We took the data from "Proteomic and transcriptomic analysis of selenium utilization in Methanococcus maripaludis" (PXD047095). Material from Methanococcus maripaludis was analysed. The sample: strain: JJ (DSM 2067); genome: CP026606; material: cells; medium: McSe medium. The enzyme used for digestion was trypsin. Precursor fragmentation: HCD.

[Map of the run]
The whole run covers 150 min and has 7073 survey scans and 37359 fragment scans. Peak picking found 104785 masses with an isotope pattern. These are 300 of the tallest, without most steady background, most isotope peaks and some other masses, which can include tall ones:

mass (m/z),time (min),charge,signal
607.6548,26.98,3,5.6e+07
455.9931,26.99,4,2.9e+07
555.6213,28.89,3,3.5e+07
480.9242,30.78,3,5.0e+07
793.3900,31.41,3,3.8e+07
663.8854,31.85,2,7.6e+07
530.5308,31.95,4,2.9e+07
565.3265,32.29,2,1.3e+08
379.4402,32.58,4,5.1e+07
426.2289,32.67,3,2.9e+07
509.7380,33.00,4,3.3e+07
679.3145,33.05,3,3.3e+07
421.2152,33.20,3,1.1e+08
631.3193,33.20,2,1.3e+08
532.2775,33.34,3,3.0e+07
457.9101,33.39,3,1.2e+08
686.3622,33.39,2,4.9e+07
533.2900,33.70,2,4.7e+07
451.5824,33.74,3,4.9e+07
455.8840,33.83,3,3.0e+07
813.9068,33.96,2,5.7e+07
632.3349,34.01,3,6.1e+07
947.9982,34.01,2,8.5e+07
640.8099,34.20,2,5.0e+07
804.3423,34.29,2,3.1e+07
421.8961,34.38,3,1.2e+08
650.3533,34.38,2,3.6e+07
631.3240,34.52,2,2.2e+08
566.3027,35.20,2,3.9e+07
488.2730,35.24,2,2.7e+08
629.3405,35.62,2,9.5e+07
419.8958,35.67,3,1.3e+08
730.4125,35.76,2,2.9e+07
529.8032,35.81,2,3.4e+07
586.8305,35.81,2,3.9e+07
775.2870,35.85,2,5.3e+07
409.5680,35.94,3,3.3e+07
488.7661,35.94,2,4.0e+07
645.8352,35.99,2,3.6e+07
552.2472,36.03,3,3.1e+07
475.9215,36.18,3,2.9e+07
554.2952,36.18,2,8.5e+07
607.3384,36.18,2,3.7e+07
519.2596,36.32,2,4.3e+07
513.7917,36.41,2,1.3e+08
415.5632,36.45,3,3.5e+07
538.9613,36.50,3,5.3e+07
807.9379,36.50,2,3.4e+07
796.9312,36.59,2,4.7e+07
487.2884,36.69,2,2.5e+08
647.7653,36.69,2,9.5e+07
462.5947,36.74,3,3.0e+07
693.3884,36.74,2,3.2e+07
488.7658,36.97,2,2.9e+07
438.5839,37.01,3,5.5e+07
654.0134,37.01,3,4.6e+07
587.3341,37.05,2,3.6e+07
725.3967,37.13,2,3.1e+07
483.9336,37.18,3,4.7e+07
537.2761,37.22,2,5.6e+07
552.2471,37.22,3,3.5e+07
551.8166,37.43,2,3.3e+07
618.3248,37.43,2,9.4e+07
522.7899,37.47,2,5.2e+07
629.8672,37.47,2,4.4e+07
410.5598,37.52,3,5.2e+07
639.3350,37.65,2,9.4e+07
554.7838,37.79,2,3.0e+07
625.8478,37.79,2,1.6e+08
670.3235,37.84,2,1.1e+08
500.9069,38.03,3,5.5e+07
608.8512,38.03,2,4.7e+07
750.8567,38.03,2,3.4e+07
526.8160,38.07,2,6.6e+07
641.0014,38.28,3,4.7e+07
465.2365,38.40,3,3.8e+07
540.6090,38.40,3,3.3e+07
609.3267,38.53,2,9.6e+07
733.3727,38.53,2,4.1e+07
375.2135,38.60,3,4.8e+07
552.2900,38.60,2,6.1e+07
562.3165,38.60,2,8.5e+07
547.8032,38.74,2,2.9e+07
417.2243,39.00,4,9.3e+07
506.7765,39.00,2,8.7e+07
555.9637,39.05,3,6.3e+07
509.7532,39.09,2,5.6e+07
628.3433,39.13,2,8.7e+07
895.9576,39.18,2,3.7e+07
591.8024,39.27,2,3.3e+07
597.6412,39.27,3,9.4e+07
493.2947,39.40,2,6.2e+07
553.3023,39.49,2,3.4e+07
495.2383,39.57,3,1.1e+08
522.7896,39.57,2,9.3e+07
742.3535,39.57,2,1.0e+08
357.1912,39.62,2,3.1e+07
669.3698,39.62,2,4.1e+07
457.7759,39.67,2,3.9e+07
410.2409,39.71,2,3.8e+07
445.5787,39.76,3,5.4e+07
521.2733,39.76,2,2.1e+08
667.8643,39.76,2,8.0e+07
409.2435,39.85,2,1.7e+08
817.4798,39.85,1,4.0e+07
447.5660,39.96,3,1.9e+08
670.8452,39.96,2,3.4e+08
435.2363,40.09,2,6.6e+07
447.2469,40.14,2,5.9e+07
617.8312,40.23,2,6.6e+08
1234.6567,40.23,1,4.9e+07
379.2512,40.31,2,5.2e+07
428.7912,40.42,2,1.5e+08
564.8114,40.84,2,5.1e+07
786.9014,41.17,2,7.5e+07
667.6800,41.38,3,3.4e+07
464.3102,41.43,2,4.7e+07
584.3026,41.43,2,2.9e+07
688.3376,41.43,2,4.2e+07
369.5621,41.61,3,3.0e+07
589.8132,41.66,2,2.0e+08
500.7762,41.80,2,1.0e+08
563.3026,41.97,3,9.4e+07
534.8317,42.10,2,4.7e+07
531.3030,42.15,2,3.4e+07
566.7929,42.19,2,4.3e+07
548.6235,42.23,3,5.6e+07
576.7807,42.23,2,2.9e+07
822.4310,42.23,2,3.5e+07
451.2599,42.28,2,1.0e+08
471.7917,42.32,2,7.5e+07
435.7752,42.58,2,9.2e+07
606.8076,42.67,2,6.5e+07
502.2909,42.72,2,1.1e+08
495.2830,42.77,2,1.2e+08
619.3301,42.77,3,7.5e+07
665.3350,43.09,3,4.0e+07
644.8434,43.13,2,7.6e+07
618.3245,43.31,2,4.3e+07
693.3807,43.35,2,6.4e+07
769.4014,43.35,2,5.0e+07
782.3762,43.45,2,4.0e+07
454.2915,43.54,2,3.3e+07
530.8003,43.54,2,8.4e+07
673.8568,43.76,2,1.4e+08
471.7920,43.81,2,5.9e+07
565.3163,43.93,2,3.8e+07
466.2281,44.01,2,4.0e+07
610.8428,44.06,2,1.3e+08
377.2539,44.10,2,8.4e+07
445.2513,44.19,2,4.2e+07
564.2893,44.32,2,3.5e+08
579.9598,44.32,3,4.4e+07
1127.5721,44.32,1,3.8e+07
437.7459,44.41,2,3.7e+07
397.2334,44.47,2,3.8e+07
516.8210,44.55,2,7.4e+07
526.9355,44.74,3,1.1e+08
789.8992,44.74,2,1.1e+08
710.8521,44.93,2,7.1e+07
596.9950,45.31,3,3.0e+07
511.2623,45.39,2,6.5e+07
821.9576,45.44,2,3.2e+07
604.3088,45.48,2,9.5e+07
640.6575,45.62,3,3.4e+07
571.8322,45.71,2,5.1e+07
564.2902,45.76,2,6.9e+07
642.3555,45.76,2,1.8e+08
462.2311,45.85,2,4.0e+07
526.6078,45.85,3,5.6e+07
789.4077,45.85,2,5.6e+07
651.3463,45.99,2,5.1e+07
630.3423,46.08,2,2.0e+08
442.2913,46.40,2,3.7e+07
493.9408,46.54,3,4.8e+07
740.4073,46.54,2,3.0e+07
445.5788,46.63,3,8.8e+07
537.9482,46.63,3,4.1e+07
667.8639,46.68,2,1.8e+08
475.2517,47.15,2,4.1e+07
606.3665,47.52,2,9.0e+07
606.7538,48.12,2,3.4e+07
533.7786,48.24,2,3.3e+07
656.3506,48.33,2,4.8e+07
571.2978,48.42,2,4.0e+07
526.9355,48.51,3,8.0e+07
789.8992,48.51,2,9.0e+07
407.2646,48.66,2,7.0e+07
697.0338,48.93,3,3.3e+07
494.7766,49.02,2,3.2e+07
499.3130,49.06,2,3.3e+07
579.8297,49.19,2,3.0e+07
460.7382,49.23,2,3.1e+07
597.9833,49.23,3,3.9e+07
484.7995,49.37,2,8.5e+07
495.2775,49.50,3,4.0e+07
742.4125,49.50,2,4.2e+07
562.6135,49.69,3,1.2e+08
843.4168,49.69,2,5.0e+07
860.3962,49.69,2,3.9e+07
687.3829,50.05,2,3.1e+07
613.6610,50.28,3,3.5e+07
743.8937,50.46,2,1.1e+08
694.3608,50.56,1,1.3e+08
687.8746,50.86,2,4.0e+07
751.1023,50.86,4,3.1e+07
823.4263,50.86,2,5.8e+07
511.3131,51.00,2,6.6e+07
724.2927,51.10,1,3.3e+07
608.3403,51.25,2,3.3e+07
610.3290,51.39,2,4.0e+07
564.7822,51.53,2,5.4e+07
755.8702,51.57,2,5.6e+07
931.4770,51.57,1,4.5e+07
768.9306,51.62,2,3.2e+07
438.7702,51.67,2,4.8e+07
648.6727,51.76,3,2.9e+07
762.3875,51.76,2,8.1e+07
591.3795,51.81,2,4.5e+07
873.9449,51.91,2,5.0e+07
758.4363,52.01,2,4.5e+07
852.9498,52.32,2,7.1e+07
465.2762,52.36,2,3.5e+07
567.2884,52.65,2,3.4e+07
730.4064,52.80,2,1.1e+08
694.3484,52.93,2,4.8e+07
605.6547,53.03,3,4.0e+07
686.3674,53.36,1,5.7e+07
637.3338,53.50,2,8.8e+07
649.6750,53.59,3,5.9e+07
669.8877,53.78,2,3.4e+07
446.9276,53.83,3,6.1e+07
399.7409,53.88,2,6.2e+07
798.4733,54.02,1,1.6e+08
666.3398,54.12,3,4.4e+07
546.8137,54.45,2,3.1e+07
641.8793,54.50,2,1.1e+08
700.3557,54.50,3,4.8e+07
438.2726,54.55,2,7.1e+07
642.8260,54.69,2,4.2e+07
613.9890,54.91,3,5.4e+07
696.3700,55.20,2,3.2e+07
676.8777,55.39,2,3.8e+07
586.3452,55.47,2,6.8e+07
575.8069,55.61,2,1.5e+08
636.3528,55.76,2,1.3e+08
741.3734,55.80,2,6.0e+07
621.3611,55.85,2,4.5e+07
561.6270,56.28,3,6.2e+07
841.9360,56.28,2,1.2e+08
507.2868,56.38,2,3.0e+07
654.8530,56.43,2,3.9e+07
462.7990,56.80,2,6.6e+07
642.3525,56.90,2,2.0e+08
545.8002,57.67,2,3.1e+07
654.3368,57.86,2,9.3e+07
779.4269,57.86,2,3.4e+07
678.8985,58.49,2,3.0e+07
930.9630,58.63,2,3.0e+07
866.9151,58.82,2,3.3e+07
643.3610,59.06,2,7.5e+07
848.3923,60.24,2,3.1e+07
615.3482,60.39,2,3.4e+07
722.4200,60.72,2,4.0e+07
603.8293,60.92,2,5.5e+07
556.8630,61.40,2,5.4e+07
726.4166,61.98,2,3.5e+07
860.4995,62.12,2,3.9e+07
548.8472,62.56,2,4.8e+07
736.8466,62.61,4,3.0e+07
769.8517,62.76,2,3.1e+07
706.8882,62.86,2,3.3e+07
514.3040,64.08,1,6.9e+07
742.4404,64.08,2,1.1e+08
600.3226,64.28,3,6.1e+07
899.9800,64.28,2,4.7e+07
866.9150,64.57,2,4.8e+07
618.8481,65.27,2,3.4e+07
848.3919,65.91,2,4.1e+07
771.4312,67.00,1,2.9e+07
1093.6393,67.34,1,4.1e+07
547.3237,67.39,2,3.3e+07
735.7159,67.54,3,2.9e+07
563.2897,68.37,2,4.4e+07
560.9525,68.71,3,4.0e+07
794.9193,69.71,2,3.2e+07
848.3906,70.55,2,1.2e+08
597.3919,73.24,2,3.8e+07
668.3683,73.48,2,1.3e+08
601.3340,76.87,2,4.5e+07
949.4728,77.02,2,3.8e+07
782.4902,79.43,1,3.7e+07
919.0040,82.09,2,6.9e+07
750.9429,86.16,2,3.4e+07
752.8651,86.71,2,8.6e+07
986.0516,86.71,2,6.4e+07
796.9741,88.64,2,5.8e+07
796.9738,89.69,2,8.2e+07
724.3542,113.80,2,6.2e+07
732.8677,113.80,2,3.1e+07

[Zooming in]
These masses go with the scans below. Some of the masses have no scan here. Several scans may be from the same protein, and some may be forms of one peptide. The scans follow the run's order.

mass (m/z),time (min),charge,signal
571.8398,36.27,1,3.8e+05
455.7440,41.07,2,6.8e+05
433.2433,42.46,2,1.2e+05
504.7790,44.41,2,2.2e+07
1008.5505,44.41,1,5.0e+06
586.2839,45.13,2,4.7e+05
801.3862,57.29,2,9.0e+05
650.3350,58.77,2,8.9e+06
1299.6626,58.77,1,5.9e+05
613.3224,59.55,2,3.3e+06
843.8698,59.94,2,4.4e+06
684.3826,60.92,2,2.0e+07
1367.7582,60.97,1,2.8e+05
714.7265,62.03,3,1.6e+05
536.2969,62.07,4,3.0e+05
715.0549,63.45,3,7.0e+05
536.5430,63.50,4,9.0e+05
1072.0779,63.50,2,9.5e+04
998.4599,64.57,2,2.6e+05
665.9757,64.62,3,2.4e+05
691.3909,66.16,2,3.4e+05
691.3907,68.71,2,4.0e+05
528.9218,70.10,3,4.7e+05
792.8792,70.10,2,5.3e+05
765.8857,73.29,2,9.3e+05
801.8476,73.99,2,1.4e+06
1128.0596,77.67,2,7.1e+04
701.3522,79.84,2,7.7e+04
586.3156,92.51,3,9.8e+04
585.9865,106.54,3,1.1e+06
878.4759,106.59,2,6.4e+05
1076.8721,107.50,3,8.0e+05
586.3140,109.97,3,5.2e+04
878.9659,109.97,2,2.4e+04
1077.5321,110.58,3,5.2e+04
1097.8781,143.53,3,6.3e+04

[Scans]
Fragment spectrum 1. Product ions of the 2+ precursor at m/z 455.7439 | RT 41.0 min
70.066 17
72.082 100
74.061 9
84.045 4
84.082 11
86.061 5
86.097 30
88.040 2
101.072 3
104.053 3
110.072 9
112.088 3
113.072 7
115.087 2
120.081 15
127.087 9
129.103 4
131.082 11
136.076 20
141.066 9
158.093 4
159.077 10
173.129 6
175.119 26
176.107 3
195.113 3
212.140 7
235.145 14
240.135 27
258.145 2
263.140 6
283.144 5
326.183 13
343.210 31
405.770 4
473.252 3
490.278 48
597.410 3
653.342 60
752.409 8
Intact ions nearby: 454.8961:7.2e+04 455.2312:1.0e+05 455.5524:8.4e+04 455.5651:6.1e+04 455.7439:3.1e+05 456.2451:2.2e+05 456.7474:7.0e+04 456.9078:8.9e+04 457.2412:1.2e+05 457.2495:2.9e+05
Leading candidate: GTVYFPAR
Posterior probability: 0.99
Protein: Transcriptional regulator (HNP86_000515, A0A7J9P934)
Ion assignments:
y(1) 175.12
y(3) 343.21
y(4) 490.28
y(5) 653.34
y(6) 752.41
b(2) 159.08
b(3) 258.15
y(1)-NH3 158.09
y(3)-NH3 326.18
y(4)-NH3 473.25
b(2)-H2O 141.07
b(3)-H2O 240.14
a(2) 131.08
int VY-CO 235.15
int VY 263.14
immonium P 70.07
immonium V 72.08
immonium T 74.06
immonium R-NH3 112.09
immonium F 120.08
immonium Y 136.08

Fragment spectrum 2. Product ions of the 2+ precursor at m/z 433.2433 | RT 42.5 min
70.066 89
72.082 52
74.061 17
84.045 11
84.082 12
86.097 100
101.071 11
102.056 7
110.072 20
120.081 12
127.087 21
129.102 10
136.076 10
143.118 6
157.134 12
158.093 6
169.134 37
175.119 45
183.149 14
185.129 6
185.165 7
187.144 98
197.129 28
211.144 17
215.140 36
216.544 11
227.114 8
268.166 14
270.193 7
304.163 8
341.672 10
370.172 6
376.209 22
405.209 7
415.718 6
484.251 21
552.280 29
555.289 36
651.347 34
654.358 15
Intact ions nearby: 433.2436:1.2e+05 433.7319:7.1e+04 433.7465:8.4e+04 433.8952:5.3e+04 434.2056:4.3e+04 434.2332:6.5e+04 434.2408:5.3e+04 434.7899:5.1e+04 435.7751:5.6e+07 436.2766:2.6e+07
Leading candidate: TLVFTER
Posterior probability: 0.99
Protein: Methionine--tRNA ligase (metG, Q6M0E5)
Ion assignments:
y(1) 175.12
y(2) 304.16
y(3) 405.21
y(4) 552.28
y(5) 651.35
b(2) 215.14
y(1)-NH3 158.09
b(2)-H2O 197.13
a(1) 74.06
a(2) 187.14
immonium V 72.08
immonium E-H2O 84.05
immonium L/I 86.10
immonium E 102.06
immonium F 120.08

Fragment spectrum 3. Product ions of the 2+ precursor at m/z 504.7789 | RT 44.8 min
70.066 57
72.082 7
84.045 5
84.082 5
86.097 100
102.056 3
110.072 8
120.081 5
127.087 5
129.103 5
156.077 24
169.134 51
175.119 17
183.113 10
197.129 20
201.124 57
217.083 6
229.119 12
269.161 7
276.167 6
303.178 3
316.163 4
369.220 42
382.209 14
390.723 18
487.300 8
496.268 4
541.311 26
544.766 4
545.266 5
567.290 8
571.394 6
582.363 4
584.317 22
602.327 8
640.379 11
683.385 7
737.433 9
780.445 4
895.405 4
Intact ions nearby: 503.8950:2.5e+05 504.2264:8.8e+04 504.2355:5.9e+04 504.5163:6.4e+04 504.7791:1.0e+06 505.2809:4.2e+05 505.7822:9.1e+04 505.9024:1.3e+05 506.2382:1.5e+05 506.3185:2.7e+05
Leading candidate: DLPVGSK[Carbamyl]IH
Posterior probability: 0.90
Protein: Methionine--tRNA ligase (metG, Q6M0E5)
Ion assignments:
y(1) 156.08
y(2) 269.16
y(5) 584.32
y(6) 683.39
y(7) 780.45
y(7)++ 390.72
b(2) 229.12
y(5)-NH3 567.29
y(7)-NH3++ 382.21
a(2) 201.12
prec-NH3++ 496.27
int PV-CO 169.13
int PV 197.13
int GSK[Carbamyl] 316.16
immonium P 70.07
immonium V 72.08
immonium L/I 86.10
immonium H 110.07

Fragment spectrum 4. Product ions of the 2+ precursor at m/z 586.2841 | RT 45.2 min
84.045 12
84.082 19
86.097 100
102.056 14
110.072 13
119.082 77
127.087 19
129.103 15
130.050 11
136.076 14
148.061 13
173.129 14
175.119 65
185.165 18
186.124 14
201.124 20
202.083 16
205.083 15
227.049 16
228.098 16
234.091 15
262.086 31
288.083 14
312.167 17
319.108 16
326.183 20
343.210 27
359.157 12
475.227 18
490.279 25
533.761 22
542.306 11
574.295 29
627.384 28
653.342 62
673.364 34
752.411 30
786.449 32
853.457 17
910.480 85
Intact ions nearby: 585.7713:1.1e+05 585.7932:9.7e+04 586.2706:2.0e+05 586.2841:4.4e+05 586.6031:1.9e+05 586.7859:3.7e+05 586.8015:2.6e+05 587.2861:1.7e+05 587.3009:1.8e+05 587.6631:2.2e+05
Relative to scan 1, this peptide measures about 261.08 Da heavier. The peaks in common include scan 1's y(1), y(3), y(4), y(5) and y(6).
Leading candidate: TC[Carbamidomethyl]GTVYFPAR
Posterior probability: 0.99
Protein: Transcriptional regulator (HNP86_000515, A0A7J9P934)
Ion assignments:
y(1) 175.12
y(3) 343.21
y(4) 490.28
y(5) 653.34
y(6) 752.41
y(7) 853.46
y(8) 910.48
b(2) 262.09
b(3) 319.11
y(3)-NH3 326.18
a(2) 234.09
immonium Y 136.08

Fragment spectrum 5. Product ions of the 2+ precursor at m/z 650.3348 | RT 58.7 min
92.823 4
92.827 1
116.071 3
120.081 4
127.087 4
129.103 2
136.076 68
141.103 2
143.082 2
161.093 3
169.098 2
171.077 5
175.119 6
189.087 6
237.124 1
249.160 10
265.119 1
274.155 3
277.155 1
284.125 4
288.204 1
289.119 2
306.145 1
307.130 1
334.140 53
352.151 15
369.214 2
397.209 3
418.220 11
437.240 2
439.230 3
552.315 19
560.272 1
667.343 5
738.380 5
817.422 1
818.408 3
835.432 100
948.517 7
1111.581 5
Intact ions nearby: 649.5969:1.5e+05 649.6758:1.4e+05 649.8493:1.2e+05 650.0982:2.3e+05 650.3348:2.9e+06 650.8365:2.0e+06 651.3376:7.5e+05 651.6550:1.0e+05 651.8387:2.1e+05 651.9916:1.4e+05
Leading candidate: STYIPADIYTR
Posterior probability: 0.99
Protein: a variant or close relative of Methionine--tRNA ligase (metG, Q6M0E5)
Ion assignments:
y(1) 175.12
y(3) 439.23
y(4) 552.32
y(5) 667.34
y(6) 738.38
y(7) 835.43
y(7)++ 418.22
y(8) 948.52
y(9) 1111.58
b(2) 189.09
b(3) 352.15
y(7)-H2O 817.42
y(7)-NH3 818.41
b(2)-H2O 171.08
b(3)-H2O 334.14
a(2) 161.09
int PA-CO 141.10
int PA 169.10
int TY-CO 237.12
int YI-CO 249.16
int TY 265.12
int YI 277.16
int PAD 284.13
int IPAD 397.21
int PADIY 560.27
immonium Y 136.08

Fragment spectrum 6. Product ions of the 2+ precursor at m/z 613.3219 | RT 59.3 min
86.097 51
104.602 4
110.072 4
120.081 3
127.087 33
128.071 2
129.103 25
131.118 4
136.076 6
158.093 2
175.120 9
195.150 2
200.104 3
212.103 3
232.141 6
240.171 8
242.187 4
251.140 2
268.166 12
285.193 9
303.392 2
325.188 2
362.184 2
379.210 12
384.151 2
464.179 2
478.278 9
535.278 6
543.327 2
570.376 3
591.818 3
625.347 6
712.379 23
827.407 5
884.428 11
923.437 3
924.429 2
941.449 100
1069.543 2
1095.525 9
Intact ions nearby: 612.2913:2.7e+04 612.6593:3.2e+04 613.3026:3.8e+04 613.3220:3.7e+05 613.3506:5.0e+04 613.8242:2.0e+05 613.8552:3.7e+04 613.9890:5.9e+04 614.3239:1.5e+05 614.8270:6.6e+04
Leading candidate: [Carbamyl]-LKGGDSFVFGR
Posterior probability: 0.50
Also possible: LK[Carbamyl]GGDSFVFGR 0.35
Protein: uroporphyrinogen-III C-methyltransferase (HNP85_000670, A0A8T4H0G4)
Ion assignments (top candidate):
y(1) 175.12
y(2) 232.14
y(3) 379.21
y(4) 478.28
y(5) 625.35
y(6) 712.38
y(7) 827.41
y(8) 884.43
y(9) 941.45
y(10) 1069.54
y(10)++ 535.28
b(2) 285.19
y(1)-NH3 158.09
y(3)-NH3 362.18
y(9)-H2O 923.44
y(9)-NH3 924.43
b(2)-NH3 268.17
b(3)-NH3 325.19
a(1) 129.10
immonium L/I 86.10
immonium F 120.08

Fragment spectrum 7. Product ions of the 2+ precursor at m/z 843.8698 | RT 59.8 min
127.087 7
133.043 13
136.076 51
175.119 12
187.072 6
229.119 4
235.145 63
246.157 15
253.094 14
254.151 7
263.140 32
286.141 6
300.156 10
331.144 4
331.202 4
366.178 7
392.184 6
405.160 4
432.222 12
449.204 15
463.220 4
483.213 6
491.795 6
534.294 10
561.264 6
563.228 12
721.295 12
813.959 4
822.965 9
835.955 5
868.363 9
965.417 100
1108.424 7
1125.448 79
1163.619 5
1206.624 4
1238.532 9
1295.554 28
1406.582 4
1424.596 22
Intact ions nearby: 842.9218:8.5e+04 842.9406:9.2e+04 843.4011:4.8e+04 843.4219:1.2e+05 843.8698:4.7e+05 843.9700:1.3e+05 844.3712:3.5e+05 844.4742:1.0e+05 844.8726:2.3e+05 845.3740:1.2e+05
Leading candidate: YVEGIC[Carbamidomethyl]PFC[Carbamidomethyl]EGEAR
Posterior probability: 0.99
Protein: Methionine--tRNA ligase (metG, Q6M0E5)
Ion assignments:
y(1) 175.12
y(2) 246.16
y(4) 432.22
y(5) 561.26
y(6) 721.30
y(7) 868.36
y(8) 965.42
y(8)++ 483.21
y(9) 1125.45
y(9)++ 563.23
y(10) 1238.53
y(11) 1295.55
y(12) 1424.60
b(2) 263.14
b(3) 392.18
b(4) 449.20
y(9)-NH3 1108.42
y(12)-H2O 1406.58
a(2) 235.15
int EG 187.07
int VE 229.12
int VEG 286.14
int EGI 300.16
int GIC[Carbamidomethyl] 331.14
int C[Carbamidomethyl]PF 405.16
immonium C(cam) 133.04
immonium Y 136.08

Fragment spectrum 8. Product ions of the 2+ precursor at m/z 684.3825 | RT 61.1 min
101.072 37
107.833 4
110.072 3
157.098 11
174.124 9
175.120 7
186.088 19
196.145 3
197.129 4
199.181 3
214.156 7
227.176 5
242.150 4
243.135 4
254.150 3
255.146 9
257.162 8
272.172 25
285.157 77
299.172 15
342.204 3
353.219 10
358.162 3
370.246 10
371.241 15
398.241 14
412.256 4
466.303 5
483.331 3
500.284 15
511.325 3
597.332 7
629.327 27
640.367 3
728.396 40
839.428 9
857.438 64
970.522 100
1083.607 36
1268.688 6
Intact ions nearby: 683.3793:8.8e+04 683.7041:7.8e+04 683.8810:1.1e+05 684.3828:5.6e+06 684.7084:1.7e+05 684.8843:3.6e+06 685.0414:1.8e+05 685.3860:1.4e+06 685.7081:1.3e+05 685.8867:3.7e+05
Leading candidate: VGQILEVEEVPR
Posterior probability: 0.99
Protein: Methionine--tRNA ligase (metG, Q6M0E5)
Ion assignments:
y(1) 175.12
y(2) 272.17
y(3) 371.24
y(4) 500.28
y(5) 629.33
y(6) 728.40
y(7) 857.44
y(8) 970.52
y(9) 1083.61
y(11) 1268.69
b(2) 157.10
b(3) 285.16
b(4) 398.24
b(5) 511.33
b(6) 640.37
y(2)-NH3 255.15
y(7)-H2O 839.43
y(10)-H2O++ 597.33
a(3) 257.16
a(4) 370.25
a(5) 483.33
int GQ 186.09
int VP 197.13
int IL-CO 199.18
int QI-CO 214.16
int IL 227.18
int QI 242.15
int LE 243.14
int GQI 299.17
int LEV 342.20
int EVE 358.16
int GQIL 412.26
immonium Q 101.07

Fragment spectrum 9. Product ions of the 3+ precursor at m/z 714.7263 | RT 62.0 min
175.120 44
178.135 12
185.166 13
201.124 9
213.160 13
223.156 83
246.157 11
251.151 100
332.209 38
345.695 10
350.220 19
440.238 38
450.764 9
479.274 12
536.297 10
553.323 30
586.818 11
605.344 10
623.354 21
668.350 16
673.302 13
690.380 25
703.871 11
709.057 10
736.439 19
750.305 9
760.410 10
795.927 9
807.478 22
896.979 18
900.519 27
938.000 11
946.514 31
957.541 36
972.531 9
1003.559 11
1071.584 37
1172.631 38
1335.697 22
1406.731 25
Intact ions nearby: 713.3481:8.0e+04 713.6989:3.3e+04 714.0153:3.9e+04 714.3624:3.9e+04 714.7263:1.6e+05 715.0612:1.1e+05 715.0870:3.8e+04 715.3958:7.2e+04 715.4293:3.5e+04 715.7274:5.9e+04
Leading candidate: HLVTTALAYTNGPLHLGHAR
Posterior probability: 0.99
Protein: Methionine--tRNA ligase (metG, Q6M0E5)
Ion assignments:
y(1) 175.12
y(2) 246.16
y(4) 440.24
y(5) 553.32
y(6) 690.38
y(6)++ 345.70
y(8) 900.52
y(8)++ 450.76
y(9) 957.54
y(9)++ 479.27
y(11) 1172.63
y(11)++ 586.82
y(12) 1335.70
y(12)++ 668.35
y(13) 1406.73
y(13)++ 703.87
y(14)++ 760.41
y(15)++ 795.93
y(17)++ 896.98
y(18)++ 946.51
b(2) 251.15
b(3) 350.22
b(6) 623.35
b(7) 736.44
b(8) 807.48
b(10) 1071.58
b(10)++ 536.30
y(18)-NH3++ 938.00
b(3)-H2O 332.21
b(6)-H2O 605.34
a(2) 223.16
prec-NH3+++ 709.06
int LV-CO 185.17
int VT 201.12
int LV 213.16

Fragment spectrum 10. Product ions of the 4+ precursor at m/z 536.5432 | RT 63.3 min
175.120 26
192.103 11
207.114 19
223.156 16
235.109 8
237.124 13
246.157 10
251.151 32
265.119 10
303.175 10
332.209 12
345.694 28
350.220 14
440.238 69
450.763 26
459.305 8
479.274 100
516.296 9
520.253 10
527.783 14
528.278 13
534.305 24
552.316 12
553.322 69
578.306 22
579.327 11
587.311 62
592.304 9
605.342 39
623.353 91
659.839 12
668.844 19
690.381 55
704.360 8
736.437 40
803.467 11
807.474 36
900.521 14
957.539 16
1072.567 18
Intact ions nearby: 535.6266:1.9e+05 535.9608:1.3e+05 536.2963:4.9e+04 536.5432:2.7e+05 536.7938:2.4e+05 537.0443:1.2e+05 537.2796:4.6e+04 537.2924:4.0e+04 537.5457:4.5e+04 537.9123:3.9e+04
Against scan 9, the neutral mass is about 0.99 Da heavier. Recurring here: scan 9's y(4), y(5), y(6), y(6)++, y(8), y(8)++, y(9) and y(9)++. Moved by the same mass, divided by the ion's charge: scan 9's y(11)++ to 587.31, y(12)++ to 668.84, y(13)++ to 704.36.
Leading candidate: HLVTTALAYTN[Deamidated]GPLHLGHAR
Posterior probability: 0.99
Protein: Methionine--tRNA ligase (metG, Q6M0E5)
Ion assignments:
y(1) 175.12
y(2) 246.16
y(4) 440.24
y(5) 553.32
y(6) 690.38
y(6)++ 345.69
y(7) 803.47
y(8) 900.52
y(8)++ 450.76
y(9) 957.54
y(9)++ 479.27
y(10) 1072.57
y(11)++ 587.31
y(12)++ 668.84
y(13)++ 704.36
b(2) 251.15
b(3) 350.22
b(5) 552.32
b(6) 623.35
b(7) 736.44
b(8) 807.47
y(10)-NH3++ 528.28
y(11)-H2O++ 578.31
y(12)-H2O++ 659.84
b(3)-H2O 332.21
b(5)-H2O 534.31
b(6)-H2O 605.34
b(6)-H2O++ 303.18
a(2) 223.16
int AY-CO 207.11
int AY 235.11
int YT-CO 237.12
int YT 265.12

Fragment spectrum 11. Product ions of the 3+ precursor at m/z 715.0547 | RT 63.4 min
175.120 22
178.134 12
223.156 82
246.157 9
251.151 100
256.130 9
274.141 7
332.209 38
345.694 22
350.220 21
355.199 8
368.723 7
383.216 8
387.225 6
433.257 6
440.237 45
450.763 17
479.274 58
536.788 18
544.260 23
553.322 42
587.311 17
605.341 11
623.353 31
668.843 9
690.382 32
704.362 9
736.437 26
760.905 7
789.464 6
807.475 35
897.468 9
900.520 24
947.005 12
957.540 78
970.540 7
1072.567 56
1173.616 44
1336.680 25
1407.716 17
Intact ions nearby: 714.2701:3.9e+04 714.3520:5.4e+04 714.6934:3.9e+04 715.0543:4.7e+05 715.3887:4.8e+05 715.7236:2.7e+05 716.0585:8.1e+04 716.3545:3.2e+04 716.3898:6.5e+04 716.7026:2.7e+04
Same neutral mass as scan 10, at another charge and at about the same time. The peaks in common include scan 10's y(8), y(8)++, y(9), y(9)++, y(10), y(11)++, y(12)++ and y(13)++.
Leading candidate: HLVTTALAYTN[Deamidated]GPLHLGHAR
Posterior probability: 0.99
Protein: Methionine--tRNA ligase (metG, Q6M0E5)
Ion assignments:
y(1) 175.12
y(2) 246.16
y(3) 383.22
y(4) 440.24
y(5) 553.32
y(6) 690.38
y(6)++ 345.69
y(8) 900.52
y(8)++ 450.76
y(9) 957.54
y(9)++ 479.27
y(10) 1072.57
y(10)++ 536.79
y(11) 1173.62
y(11)++ 587.31
y(12) 1336.68
y(12)++ 668.84
y(13) 1407.72
y(13)++ 704.36
y(14)++ 760.91
y(17)++ 897.47
y(18)++ 947.01
b(2) 251.15
b(3) 350.22
b(6) 623.35
b(7) 736.44
b(7)++ 368.72
b(8) 807.48
b(9) 970.54
b(3)-H2O 332.21
b(4)-H2O 433.26
b(6)-H2O 605.34
b(8)-H2O 789.46
a(2) 223.16
int TTA-H2O 256.13
int TTA 274.14
int TTAL 387.23

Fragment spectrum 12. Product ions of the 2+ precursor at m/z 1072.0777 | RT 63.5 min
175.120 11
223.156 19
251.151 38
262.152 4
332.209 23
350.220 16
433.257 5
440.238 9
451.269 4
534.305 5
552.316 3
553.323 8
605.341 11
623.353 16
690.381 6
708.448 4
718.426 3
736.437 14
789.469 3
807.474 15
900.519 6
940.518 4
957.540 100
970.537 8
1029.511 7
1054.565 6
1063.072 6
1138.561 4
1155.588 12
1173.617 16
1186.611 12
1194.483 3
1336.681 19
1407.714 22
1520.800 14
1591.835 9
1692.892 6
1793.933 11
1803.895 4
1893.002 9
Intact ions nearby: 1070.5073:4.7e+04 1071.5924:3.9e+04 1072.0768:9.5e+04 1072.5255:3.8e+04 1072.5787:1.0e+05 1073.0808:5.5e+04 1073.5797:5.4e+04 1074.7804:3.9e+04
Same neutral mass as scan 11, in a different charge state and at about the same time. The peaks in common include that scan's y(4), y(5), y(6), y(8), y(9), y(11), y(12) and y(13).
Leading candidate: HLVTTALAYTN[Deamidated]GPLHLGHAR
Posterior probability: 0.99
Protein: Methionine--tRNA ligase (metG, Q6M0E5)
Ion assignments:
y(1) 175.12
y(4) 440.24
y(5) 553.32
y(6) 690.38
y(8) 900.52
y(9) 957.54
y(11) 1173.62
y(12) 1336.68
y(13) 1407.71
y(14) 1520.80
y(15) 1591.84
y(16) 1692.89
y(17) 1793.93
y(18) 1893.00
b(2) 251.15
b(3) 350.22
b(4) 451.27
b(5) 552.32
b(6) 623.35
b(7) 736.44
b(8) 807.47
b(9) 970.54
b(11) 1186.61
y(9)-NH3 940.52
b(3)-H2O 332.21
b(4)-H2O 433.26
b(5)-H2O 534.31
b(6)-H2O 605.34
b(7)-H2O 718.43
b(8)-H2O 789.47
a(2) 223.16
prec-H2O++ 1063.07

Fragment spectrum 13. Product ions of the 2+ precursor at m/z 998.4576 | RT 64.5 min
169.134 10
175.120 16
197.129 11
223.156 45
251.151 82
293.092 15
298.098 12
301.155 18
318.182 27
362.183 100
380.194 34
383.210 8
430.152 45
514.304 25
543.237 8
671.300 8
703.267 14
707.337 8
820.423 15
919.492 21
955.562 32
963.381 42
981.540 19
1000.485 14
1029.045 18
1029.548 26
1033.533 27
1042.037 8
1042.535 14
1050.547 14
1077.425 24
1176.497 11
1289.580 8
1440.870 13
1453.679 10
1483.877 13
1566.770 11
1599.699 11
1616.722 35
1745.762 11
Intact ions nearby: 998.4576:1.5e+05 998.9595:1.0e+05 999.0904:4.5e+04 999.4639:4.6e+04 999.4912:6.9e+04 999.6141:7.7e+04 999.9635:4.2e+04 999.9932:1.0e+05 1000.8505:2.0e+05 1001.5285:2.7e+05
Leading candidate: HLEPTELVNPYC[Carbamidomethyl]IHC[Carbamidomethyl]N
Posterior probability: 0.99
Protein: Methionine--tRNA ligase (metG, Q6M0E5)
Ion assignments:
y(2) 293.09
y(3) 430.15
y(4) 543.24
y(5) 703.27
y(7) 963.38
y(8) 1077.43
y(9) 1176.50
y(10) 1289.58
y(13) 1616.72
y(14) 1745.76
b(2) 251.15
b(3) 380.19
b(6) 707.34
b(7) 820.42
b(8) 919.49
b(9) 1033.53
b(12) 1453.68
b(13) 1566.77
y(13)-NH3 1599.70
b(3)-H2O 362.18
a(2) 223.16
int HC[Carbamidomethyl] 298.10
int PYC[Carbamidomethyl]IH 671.30

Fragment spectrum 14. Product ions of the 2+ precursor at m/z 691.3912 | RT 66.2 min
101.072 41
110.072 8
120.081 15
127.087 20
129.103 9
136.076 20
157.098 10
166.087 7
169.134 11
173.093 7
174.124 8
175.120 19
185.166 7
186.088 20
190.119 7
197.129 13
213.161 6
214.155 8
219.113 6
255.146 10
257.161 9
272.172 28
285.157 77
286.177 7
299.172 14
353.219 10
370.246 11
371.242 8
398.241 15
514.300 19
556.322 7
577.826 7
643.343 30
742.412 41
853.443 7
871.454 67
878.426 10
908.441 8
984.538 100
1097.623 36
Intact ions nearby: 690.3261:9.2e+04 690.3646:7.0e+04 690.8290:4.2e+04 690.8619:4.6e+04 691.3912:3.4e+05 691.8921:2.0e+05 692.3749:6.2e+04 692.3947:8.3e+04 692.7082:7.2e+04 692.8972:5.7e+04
Relative to scan 8, the neutral mass is about 14.02 Da heavier. Recurring here: scan 8's b(2), b(3), b(4), y(1), y(2) and y(3). Shifted by that mass: that scan's y(4) to 514.30, y(5) to 643.34, y(6) to 742.41, y(7) to 871.45, y(8) to 984.54.
Leading candidate: VGQILEVEE[Methyl]VPR
Posterior probability: 0.90
Protein: Methionine--tRNA ligase (metG, Q6M0E5)
Ion assignments:
y(1) 175.12
y(2) 272.17
y(3) 371.24
y(4) 514.30
y(5) 643.34
y(6) 742.41
y(7) 871.45
y(8) 984.54
y(9) 1097.62
b(2) 157.10
b(3) 285.16
b(4) 398.24
y(2)-NH3 255.15
y(7)-H2O 853.44
a(2) 129.10
a(3) 257.16
a(4) 370.25
int VP-CO 169.13
int GQ 186.09
int VP 197.13
int GQI 299.17
immonium Q 101.07

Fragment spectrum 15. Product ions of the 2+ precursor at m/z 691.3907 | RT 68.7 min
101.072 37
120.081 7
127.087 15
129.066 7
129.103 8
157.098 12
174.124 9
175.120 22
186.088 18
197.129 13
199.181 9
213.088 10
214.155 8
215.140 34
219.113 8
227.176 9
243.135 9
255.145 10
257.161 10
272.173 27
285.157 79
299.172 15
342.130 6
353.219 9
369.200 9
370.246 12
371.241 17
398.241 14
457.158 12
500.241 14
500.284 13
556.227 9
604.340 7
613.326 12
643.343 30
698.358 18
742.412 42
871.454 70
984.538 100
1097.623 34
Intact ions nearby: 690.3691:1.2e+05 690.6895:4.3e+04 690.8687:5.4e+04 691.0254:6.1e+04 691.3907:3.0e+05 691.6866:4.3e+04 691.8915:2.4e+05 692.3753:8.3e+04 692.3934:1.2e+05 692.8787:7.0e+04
Same precursor as scan 14, but 3 min later. A modification may sit on another residue here, which would move the fragments between the two sites. Recurring here: scan 14's y(1), y(2), y(3), y(5), y(6), y(7), y(8) and y(9).
Leading candidate: VGQILEVE[Methyl]EVPR
Posterior probability: 0.85
Protein: Methionine--tRNA ligase (metG, Q6M0E5)
Ion assignments:
y(1) 175.12
y(2) 272.17
y(3) 371.24
y(4) 500.28
y(5) 643.34
y(6) 742.41
y(7) 871.45
y(8) 984.54
y(9) 1097.62
b(2) 157.10
b(3) 285.16
b(4) 398.24
y(2)-NH3 255.15
y(10)-H2O++ 604.34
a(2) 129.10
a(3) 257.16
a(4) 370.25
int GQ 186.09
int VP 197.13
int IL-CO 199.18
int LE-CO 215.14
int IL 227.18
int LE 243.14
int GQI 299.17
immonium Q 101.07

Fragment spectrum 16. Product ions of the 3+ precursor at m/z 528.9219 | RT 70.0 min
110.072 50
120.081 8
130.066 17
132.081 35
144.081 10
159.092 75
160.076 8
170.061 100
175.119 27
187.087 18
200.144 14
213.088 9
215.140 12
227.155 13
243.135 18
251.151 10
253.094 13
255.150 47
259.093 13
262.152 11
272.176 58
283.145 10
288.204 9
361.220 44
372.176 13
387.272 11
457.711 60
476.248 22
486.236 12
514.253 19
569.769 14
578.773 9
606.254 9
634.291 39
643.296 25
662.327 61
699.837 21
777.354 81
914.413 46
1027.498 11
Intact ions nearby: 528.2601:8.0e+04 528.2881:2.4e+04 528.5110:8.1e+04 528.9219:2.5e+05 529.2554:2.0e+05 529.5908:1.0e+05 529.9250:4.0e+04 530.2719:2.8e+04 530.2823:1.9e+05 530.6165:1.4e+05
Leading candidate: WIEELHDWDVSR
Posterior probability: 0.99
Protein: Methionine--tRNA ligase (metG, Q6M0E5)
Ion assignments:
y(1) 175.12
y(2) 262.15
y(3) 361.22
y(4) 476.25
y(5) 662.33
y(6) 777.35
y(7) 914.41
y(7)++ 457.71
y(8) 1027.50
y(8)++ 514.25
y(9)++ 578.77
y(10)++ 643.30
y(11)++ 699.84
y(9)-H2O++ 569.77
y(10)-H2O++ 634.29
a(2) 272.18
int IE-CO 215.14
int IE 243.14
int LH 251.15
int HD 253.09
int EE 259.09
int IEE 372.18
immonium H 110.07
immonium W 159.09

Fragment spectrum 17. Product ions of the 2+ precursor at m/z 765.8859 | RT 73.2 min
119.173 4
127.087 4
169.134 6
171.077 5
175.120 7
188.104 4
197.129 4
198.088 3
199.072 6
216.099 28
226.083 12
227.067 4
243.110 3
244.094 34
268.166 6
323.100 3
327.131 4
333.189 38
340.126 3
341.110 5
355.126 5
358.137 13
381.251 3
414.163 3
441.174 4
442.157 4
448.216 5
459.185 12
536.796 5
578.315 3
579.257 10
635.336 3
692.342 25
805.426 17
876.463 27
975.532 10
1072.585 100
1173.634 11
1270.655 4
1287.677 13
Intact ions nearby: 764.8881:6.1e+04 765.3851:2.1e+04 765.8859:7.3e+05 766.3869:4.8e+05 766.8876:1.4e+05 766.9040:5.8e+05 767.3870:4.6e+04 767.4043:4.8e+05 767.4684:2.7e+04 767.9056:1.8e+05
Leading candidate: NENTPVAILMDGTR
Posterior probability: 0.99
Protein: uroporphyrinogen-III C-methyltransferase (HNP85_000670, A0A8T4H0G4)
Ion assignments:
y(1) 175.12
y(3) 333.19
y(4) 448.22
y(5) 579.26
y(6) 692.34
y(7) 805.43
y(8) 876.46
y(9) 975.53
y(10) 1072.59
y(10)++ 536.80
y(11) 1173.63
y(12) 1287.68
b(2) 244.09
b(3) 358.14
b(4) 459.19
y(11)-H2O++ 578.32
y(12)-NH3 1270.66
y(12)-H2O++ 635.34
b(2)-H2O 226.08
b(2)-NH3 227.07
b(3)-H2O 340.13
b(3)-NH3 341.11
b(4)-H2O 441.17
b(4)-NH3 442.16
a(2) 216.10
int PV-CO 169.13
int PV 197.13
int PVA 268.17
int PVAI 381.25

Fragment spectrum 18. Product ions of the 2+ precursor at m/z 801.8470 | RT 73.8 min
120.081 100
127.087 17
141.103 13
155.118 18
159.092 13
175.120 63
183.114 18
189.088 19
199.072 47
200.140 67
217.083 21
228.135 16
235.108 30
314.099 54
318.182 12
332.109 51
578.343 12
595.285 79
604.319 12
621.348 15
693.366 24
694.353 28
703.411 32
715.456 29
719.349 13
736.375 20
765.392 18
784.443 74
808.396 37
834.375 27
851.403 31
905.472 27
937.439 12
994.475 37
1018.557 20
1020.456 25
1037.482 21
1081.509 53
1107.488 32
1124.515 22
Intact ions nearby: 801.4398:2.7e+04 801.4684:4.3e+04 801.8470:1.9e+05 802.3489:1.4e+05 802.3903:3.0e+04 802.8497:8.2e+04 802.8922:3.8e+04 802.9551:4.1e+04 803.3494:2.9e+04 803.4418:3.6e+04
Leading candidate: DTDFSWDDFQK[Carbamyl]R
Posterior probability: 0.90
Protein: Methionine--tRNA ligase (metG, Q6M0E5)
Ion assignments:
y(1) 175.12
y(4) 621.35
y(5) 736.38
y(6) 851.40
y(7) 1037.48
y(8) 1124.52
b(2) 217.08
b(3) 332.11
y(4)-NH3 604.32
y(5)-NH3 719.35
y(6)-NH3 834.38
y(7)-NH3 1020.46
y(8)-NH3 1107.49
b(2)-H2O 199.07
b(3)-H2O 314.10
a(2) 189.09
int FS 235.11
immonium F 120.08
immonium W 159.09

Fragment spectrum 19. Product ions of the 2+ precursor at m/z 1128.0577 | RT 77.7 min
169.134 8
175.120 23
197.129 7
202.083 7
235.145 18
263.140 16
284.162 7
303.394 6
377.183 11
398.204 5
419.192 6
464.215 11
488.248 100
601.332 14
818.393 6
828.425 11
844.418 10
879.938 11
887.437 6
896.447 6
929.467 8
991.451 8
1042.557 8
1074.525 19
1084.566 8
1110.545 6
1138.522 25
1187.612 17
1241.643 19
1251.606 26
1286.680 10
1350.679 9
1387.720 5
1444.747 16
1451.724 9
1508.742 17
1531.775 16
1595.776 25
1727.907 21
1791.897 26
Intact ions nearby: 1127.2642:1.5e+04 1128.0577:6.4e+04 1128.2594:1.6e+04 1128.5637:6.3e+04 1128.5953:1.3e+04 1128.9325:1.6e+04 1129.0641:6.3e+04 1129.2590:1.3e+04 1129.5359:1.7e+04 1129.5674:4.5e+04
Leading candidate: YVNSPVSGTVIFM[Oxidation]NEIPSER
Posterior probability: 0.99
Protein: Uncharacterized protein (HNP85_001481, A0A7J9PCK1)
Ion assignments:
y(1) 175.12
y(4) 488.25
y(5) 601.33
y(7) 844.42
y(8) 991.45
y(9) 1138.52
y(10) 1251.61
y(11) 1350.68
y(12) 1451.72
y(13) 1508.74
y(14) 1595.78
y(16) 1791.90
y(16)++ 896.45
b(2) 263.14
b(3) 377.18
b(4) 464.22
y(9)-CH4SO 1074.53
y(10)-CH4SO 1187.61
y(11)-CH4SO 1286.68
y(12)-CH4SO 1387.72
y(13)-CH4SO 1444.75
y(14)-CH4SO 1531.78
y(16)-CH4SO 1727.91
a(2) 235.15
int PV-CO 169.13
int PV 197.13
int NS 202.08
int SPV 284.16
int VNSP 398.20

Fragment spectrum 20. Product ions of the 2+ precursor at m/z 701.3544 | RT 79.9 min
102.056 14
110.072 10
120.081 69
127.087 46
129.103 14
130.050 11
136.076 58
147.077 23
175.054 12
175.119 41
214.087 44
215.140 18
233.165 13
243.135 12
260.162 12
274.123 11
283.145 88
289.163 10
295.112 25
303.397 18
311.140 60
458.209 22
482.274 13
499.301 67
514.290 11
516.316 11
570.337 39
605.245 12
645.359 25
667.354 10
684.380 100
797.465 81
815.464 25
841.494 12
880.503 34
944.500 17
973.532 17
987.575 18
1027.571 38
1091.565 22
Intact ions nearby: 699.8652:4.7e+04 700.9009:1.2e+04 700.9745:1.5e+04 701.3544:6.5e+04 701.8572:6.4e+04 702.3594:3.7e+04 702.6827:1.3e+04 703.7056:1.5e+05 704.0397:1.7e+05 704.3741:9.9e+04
Leading candidate: YFFM[Oxidation]INAPLNR
Posterior probability: 0.99
Protein: Methionine--tRNA ligase (metG, Q6M0E5)
Ion assignments:
y(1) 175.12
y(2) 289.16
y(4) 499.30
y(5) 570.34
y(6) 684.38
y(7) 797.47
y(8) 944.50
y(9) 1091.57
b(2) 311.14
b(3) 458.21
b(4) 605.25
y(4)-NH3 482.27
y(6)-NH3 667.35
y(8)-CH4SO 880.50
y(9)-CH4SO 1027.57
a(2) 283.15
int FM[Oxidation] 295.11
immonium F 120.08
immonium Y 136.08

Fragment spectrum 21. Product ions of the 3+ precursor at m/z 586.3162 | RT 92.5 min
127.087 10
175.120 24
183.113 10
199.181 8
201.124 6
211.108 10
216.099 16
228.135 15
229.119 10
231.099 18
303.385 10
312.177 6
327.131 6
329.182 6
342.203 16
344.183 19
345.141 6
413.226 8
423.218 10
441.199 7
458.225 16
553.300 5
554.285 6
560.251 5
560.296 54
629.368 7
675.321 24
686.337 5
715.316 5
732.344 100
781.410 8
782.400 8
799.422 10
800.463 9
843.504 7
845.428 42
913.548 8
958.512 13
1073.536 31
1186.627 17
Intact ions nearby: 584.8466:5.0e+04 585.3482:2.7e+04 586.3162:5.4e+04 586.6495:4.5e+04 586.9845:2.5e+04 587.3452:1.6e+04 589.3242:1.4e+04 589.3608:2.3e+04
Leading candidate: INTELIDIIGN[Deamidated]FTHR
Posterior probability: 0.99
Protein: Methionine--tRNA ligase (metG, Q6M0E5)
Ion assignments:
y(1) 175.12
y(2) 312.18
y(3) 413.23
y(4) 560.30
y(5) 675.32
y(6) 732.34
y(7) 845.43
y(7)++ 423.22
y(8) 958.51
y(9) 1073.54
y(10) 1186.63
b(2) 228.14
b(3) 329.18
b(4) 458.23
b(7) 799.42
y(6)-NH3 715.32
b(2)-NH3 211.11
b(4)-NH3 441.20
b(5)-H2O 553.30
b(5)-NH3 554.29
b(7)-H2O 781.41
b(7)-NH3 782.40
int ID-CO 201.12
int NT 216.10
int ID 229.12
int TE 231.10
int NTE-H2O 327.13
int LID 342.20
int TEL 344.18
int NTE 345.14

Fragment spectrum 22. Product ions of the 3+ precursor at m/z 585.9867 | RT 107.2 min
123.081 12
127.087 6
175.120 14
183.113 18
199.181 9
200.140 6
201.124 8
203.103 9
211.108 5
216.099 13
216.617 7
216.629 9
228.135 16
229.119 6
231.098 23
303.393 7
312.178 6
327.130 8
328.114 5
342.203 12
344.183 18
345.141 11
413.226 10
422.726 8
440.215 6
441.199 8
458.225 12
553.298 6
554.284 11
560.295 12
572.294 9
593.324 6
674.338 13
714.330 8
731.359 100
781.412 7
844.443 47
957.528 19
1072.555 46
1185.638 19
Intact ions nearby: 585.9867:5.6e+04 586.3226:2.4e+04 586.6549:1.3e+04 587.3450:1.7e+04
Relative to scan 21, this peptide measures about 0.99 Da lighter. Recurring here: scan 21's b(2), b(4), y(1), y(2), y(3) and y(4). Shifted by that mass, divided by the ion's charge: that scan's y(5) to 674.34, y(6) to 731.36, y(7) to 844.44, y(7)++ to 422.73, y(8) to 957.53.
Leading candidate: INTELIDIIGNFTHR
Posterior probability: 0.99
Protein: Methionine--tRNA ligase (metG, Q6M0E5)
Ion assignments:
y(1) 175.12
y(2) 312.18
y(3) 413.23
y(4) 560.30
y(5) 674.34
y(6) 731.36
y(7) 844.44
y(7)++ 422.73
y(8) 957.53
y(9) 1072.56
y(10) 1185.64
y(10)++ 593.32
b(2) 228.14
b(4) 458.23
y(6)-NH3 714.33
b(2)-NH3 211.11
b(4)-H2O 440.22
b(4)-NH3 441.20
b(5)-H2O 553.30
b(5)-NH3 554.28
b(7)-H2O 781.41
a(2) 200.14
int ID-CO 201.12
int TE-CO 203.10
int NT 216.10
int ID 229.12
int TE 231.10
int NTE-H2O 327.13
int LID 342.20
int TEL 344.18
int NTE 345.14

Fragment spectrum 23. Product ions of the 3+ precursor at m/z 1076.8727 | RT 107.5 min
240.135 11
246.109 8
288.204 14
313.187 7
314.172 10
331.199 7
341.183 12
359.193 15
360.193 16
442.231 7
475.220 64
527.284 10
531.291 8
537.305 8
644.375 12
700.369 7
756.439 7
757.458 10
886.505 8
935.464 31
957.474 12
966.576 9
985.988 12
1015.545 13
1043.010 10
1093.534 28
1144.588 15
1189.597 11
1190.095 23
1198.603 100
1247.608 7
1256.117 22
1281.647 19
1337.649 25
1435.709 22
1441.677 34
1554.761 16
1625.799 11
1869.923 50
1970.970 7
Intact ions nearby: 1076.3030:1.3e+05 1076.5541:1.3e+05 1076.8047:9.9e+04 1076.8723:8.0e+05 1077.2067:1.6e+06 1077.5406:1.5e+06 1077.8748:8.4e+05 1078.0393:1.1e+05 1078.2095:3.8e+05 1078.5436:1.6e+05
Leading candidate: ISGTPVYDPITNTPFAIC[Carbamidomethyl]HEEEILNELR
Posterior probability: 0.99
Protein: Methanogenesis marker radical SAM protein (HNP89_000175, A0A7J9NX04)
Ion assignments:
y(2) 288.20
y(4) 531.29
y(5) 644.38
y(6) 757.46
y(7) 886.51
y(8) 1015.55
y(10) 1281.65
y(11) 1441.68
y(12) 1554.76
y(13) 1625.80
y(15) 1869.92
y(15)++ 935.46
y(16) 1970.97
y(16)++ 985.99
y(18)++ 1093.53
y(20)++ 1198.60
y(21)++ 1256.12
y(22)++ 1337.65
y(24)++ 1435.71
b(4) 359.19
b(11) 1144.59
b(19)++ 1043.01
y(20)-H2O++ 1189.60
y(20)-NH3++ 1190.10
y(21)-NH3++ 1247.61
b(3)-H2O 240.14
b(4)-H2O 341.18
b(6)-H2O 537.31
b(7)-H2O 700.37
a(4) 331.20
int SGT 246.11
int PVY 360.19
int PVYD 475.22
int PITNT 527.28

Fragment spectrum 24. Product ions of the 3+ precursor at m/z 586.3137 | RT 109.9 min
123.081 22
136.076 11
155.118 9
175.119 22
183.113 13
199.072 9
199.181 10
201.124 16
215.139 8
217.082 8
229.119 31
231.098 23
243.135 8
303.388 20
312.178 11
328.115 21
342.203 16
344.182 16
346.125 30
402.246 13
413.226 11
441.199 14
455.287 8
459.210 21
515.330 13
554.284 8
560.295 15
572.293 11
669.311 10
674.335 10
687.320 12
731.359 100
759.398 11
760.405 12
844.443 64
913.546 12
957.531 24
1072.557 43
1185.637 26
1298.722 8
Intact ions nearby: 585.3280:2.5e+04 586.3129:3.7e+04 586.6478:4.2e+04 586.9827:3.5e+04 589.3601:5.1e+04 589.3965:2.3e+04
Same precursor as scan 21, but 17 min later. A modification may sit on another residue here, which would move the fragments between the two sites. Shared peaks include scan 21's y(1), y(2), y(3) and y(4).
Leading candidate: IN[Deamidated]TELIDIIGNFTHR
Posterior probability: 0.98
Protein: Methionine--tRNA ligase (metG, Q6M0E5)
Ion assignments:
y(1) 175.12
y(2) 312.18
y(3) 413.23
y(4) 560.30
y(5) 674.34
y(6) 731.36
y(7) 844.44
y(8) 957.53
y(9) 1072.56
y(10) 1185.64
y(11) 1298.72
b(2) 229.12
b(4) 459.21
b(5) 572.29
b(4)-H2O 441.20
b(5)-H2O 554.28
a(2) 201.12
int N[Deamidated]T-H2O 199.07
int EL-CO 215.14
int N[Deamidated]T 217.08
int TE 231.10
int EL 243.14
int N[Deamidated]TE-H2O 328.12
int LID 342.20
int TEL 344.18
int N[Deamidated]TE 346.13
int LIDI 455.29

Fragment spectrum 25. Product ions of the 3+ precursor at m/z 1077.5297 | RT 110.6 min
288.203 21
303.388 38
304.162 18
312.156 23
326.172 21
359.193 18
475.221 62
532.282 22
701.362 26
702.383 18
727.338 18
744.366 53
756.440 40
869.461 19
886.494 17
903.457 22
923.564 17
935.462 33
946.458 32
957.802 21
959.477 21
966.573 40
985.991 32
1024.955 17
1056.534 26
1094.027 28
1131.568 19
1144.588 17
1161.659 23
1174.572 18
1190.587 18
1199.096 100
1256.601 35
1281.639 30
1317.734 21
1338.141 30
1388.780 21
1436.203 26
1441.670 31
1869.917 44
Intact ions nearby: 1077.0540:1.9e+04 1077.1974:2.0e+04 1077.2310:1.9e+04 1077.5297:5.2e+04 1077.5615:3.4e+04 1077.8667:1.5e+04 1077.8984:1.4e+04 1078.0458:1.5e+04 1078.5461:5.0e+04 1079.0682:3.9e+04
Leading candidate: ISGTPVYDPITN[Deamidated]TPFAIC[Carbamidomethyl]HEEEILNELR at M+1
Posterior probability: 0.90
Protein: Methanogenesis marker radical SAM protein (HNP89_000175, A0A7J9NX04)
Ion assignments:
y(2) 288.20
y(7) 886.49
y(10) 1281.64
y(11) 1441.67
y(15) 1869.92
y(15)++ 935.46
y(16)++ 985.99
y(18)++ 1094.03
y(20)++ 1199.10
y(21)++ 1256.60
y(22)++ 1338.14
y(24)++ 1436.20
b(4) 359.19
b(11) 1144.59
y(7)-NH3 869.46
y(20)-NH3++ 1190.59
int DPI 326.17
int PVYD 475.22

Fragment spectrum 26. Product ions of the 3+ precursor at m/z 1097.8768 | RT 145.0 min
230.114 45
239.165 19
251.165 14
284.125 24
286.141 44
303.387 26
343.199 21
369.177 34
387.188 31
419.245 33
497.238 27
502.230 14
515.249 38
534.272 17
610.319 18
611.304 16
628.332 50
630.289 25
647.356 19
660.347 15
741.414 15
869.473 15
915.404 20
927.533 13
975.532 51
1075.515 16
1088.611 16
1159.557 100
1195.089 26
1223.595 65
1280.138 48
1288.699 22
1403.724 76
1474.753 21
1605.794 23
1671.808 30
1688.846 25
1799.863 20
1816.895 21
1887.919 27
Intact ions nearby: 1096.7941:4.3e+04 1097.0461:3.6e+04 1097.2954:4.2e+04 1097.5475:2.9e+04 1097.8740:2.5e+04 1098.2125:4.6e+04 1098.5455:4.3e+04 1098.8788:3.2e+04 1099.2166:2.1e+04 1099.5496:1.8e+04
Leading candidate: no confident match

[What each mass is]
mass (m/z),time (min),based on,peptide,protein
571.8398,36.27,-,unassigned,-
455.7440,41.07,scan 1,GTVYFPAR,Transcriptional regulator (A0A7J9P934)
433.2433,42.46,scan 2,TLVFTER,metG
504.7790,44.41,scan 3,DLPVGSK[Carbamyl]IH,metG
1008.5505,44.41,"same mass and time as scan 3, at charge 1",DLPVGSK[Carbamyl]IH,metG
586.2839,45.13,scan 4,TC[Carbamidomethyl]GTVYFPAR,Transcriptional regulator (A0A7J9P934)
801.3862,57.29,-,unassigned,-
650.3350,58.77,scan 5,STYIPADIYTR,a variant or close relative of metG
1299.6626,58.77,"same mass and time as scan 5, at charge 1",STYIPADIYTR,a variant or close relative of metG
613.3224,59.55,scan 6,[Carbamyl]-LKGGDSFVFGR (site uncertain),uroporphyrinogen-III C-methyltransferase (A0A8T4H0G4)
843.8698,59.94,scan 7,YVEGIC[Carbamidomethyl]PFC[Carbamidomethyl]EGEAR,metG
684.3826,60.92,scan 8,VGQILEVEEVPR,metG
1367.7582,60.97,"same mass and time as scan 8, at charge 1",VGQILEVEEVPR,metG
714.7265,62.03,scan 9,HLVTTALAYTNGPLHLGHAR,metG
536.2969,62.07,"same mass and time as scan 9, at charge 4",HLVTTALAYTNGPLHLGHAR,metG
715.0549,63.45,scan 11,HLVTTALAYTN[Deamidated]GPLHLGHAR,metG
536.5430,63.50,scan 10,HLVTTALAYTN[Deamidated]GPLHLGHAR,metG
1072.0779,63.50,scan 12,HLVTTALAYTN[Deamidated]GPLHLGHAR,metG
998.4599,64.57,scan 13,HLEPTELVNPYC[Carbamidomethyl]IHC[Carbamidomethyl]N,metG
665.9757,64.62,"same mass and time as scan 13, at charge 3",HLEPTELVNPYC[Carbamidomethyl]IHC[Carbamidomethyl]N,metG
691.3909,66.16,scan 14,VGQILEVEE[Methyl]VPR,metG
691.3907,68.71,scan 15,VGQILEVE[Methyl]EVPR,metG
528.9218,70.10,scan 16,WIEELHDWDVSR,metG
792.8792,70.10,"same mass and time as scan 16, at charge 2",WIEELHDWDVSR,metG
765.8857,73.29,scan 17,NENTPVAILMDGTR,uroporphyrinogen-III C-methyltransferase (A0A8T4H0G4)
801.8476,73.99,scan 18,DTDFSWDDFQK[Carbamyl]R,metG
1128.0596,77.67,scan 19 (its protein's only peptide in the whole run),YVNSPVSGTVIFM[Oxidation]NEIPSER,Uncharacterized protein (A0A7J9PCK1) (rests on one peptide)
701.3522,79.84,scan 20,YFFM[Oxidation]INAPLNR,metG
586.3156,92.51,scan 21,INTELIDIIGN[Deamidated]FTHR,metG
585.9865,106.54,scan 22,INTELIDIIGNFTHR,metG
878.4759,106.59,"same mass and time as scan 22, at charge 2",INTELIDIIGNFTHR,metG
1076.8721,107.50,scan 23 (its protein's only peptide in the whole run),ISGTPVYDPITNTPFAIC[Carbamidomethyl]HEEEILNELR,Methanogenesis marker radical SAM protein (A0A7J9NX04) (rests on one peptide)
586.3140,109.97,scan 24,IN[Deamidated]TELIDIIGNFTHR,metG
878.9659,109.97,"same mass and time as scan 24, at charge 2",IN[Deamidated]TELIDIIGNFTHR,metG
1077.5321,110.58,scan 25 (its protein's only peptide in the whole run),ISGTPVYDPITN[Deamidated]TPFAIC[Carbamidomethyl]HEEEILNELR at M+1,Methanogenesis marker radical SAM protein (A0A7J9NX04) (rests on one peptide)
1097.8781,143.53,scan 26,unassigned,-

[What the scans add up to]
- Scans 1 and 4: 2 peptides of Transcriptional regulator (HNP86_000515, A0A7J9P934). These scans cover residues 22-31 of its 130 residues.
- Scans 2, 3, 5, 7, 8, 9, 10, 11, 12, 13, 14, 15, 16, 18, 20, 21, 22 and 24: 11 peptides of Methionine--tRNA ligase (metG, Q6M0E5) or of its close relatives.
- Scans 6 and 17: 2 peptides of uroporphyrinogen-III C-methyltransferase (HNP85_000670, A0A8T4H0G4). These scans cover residues 84-94 and 189-202 of its 239 residues.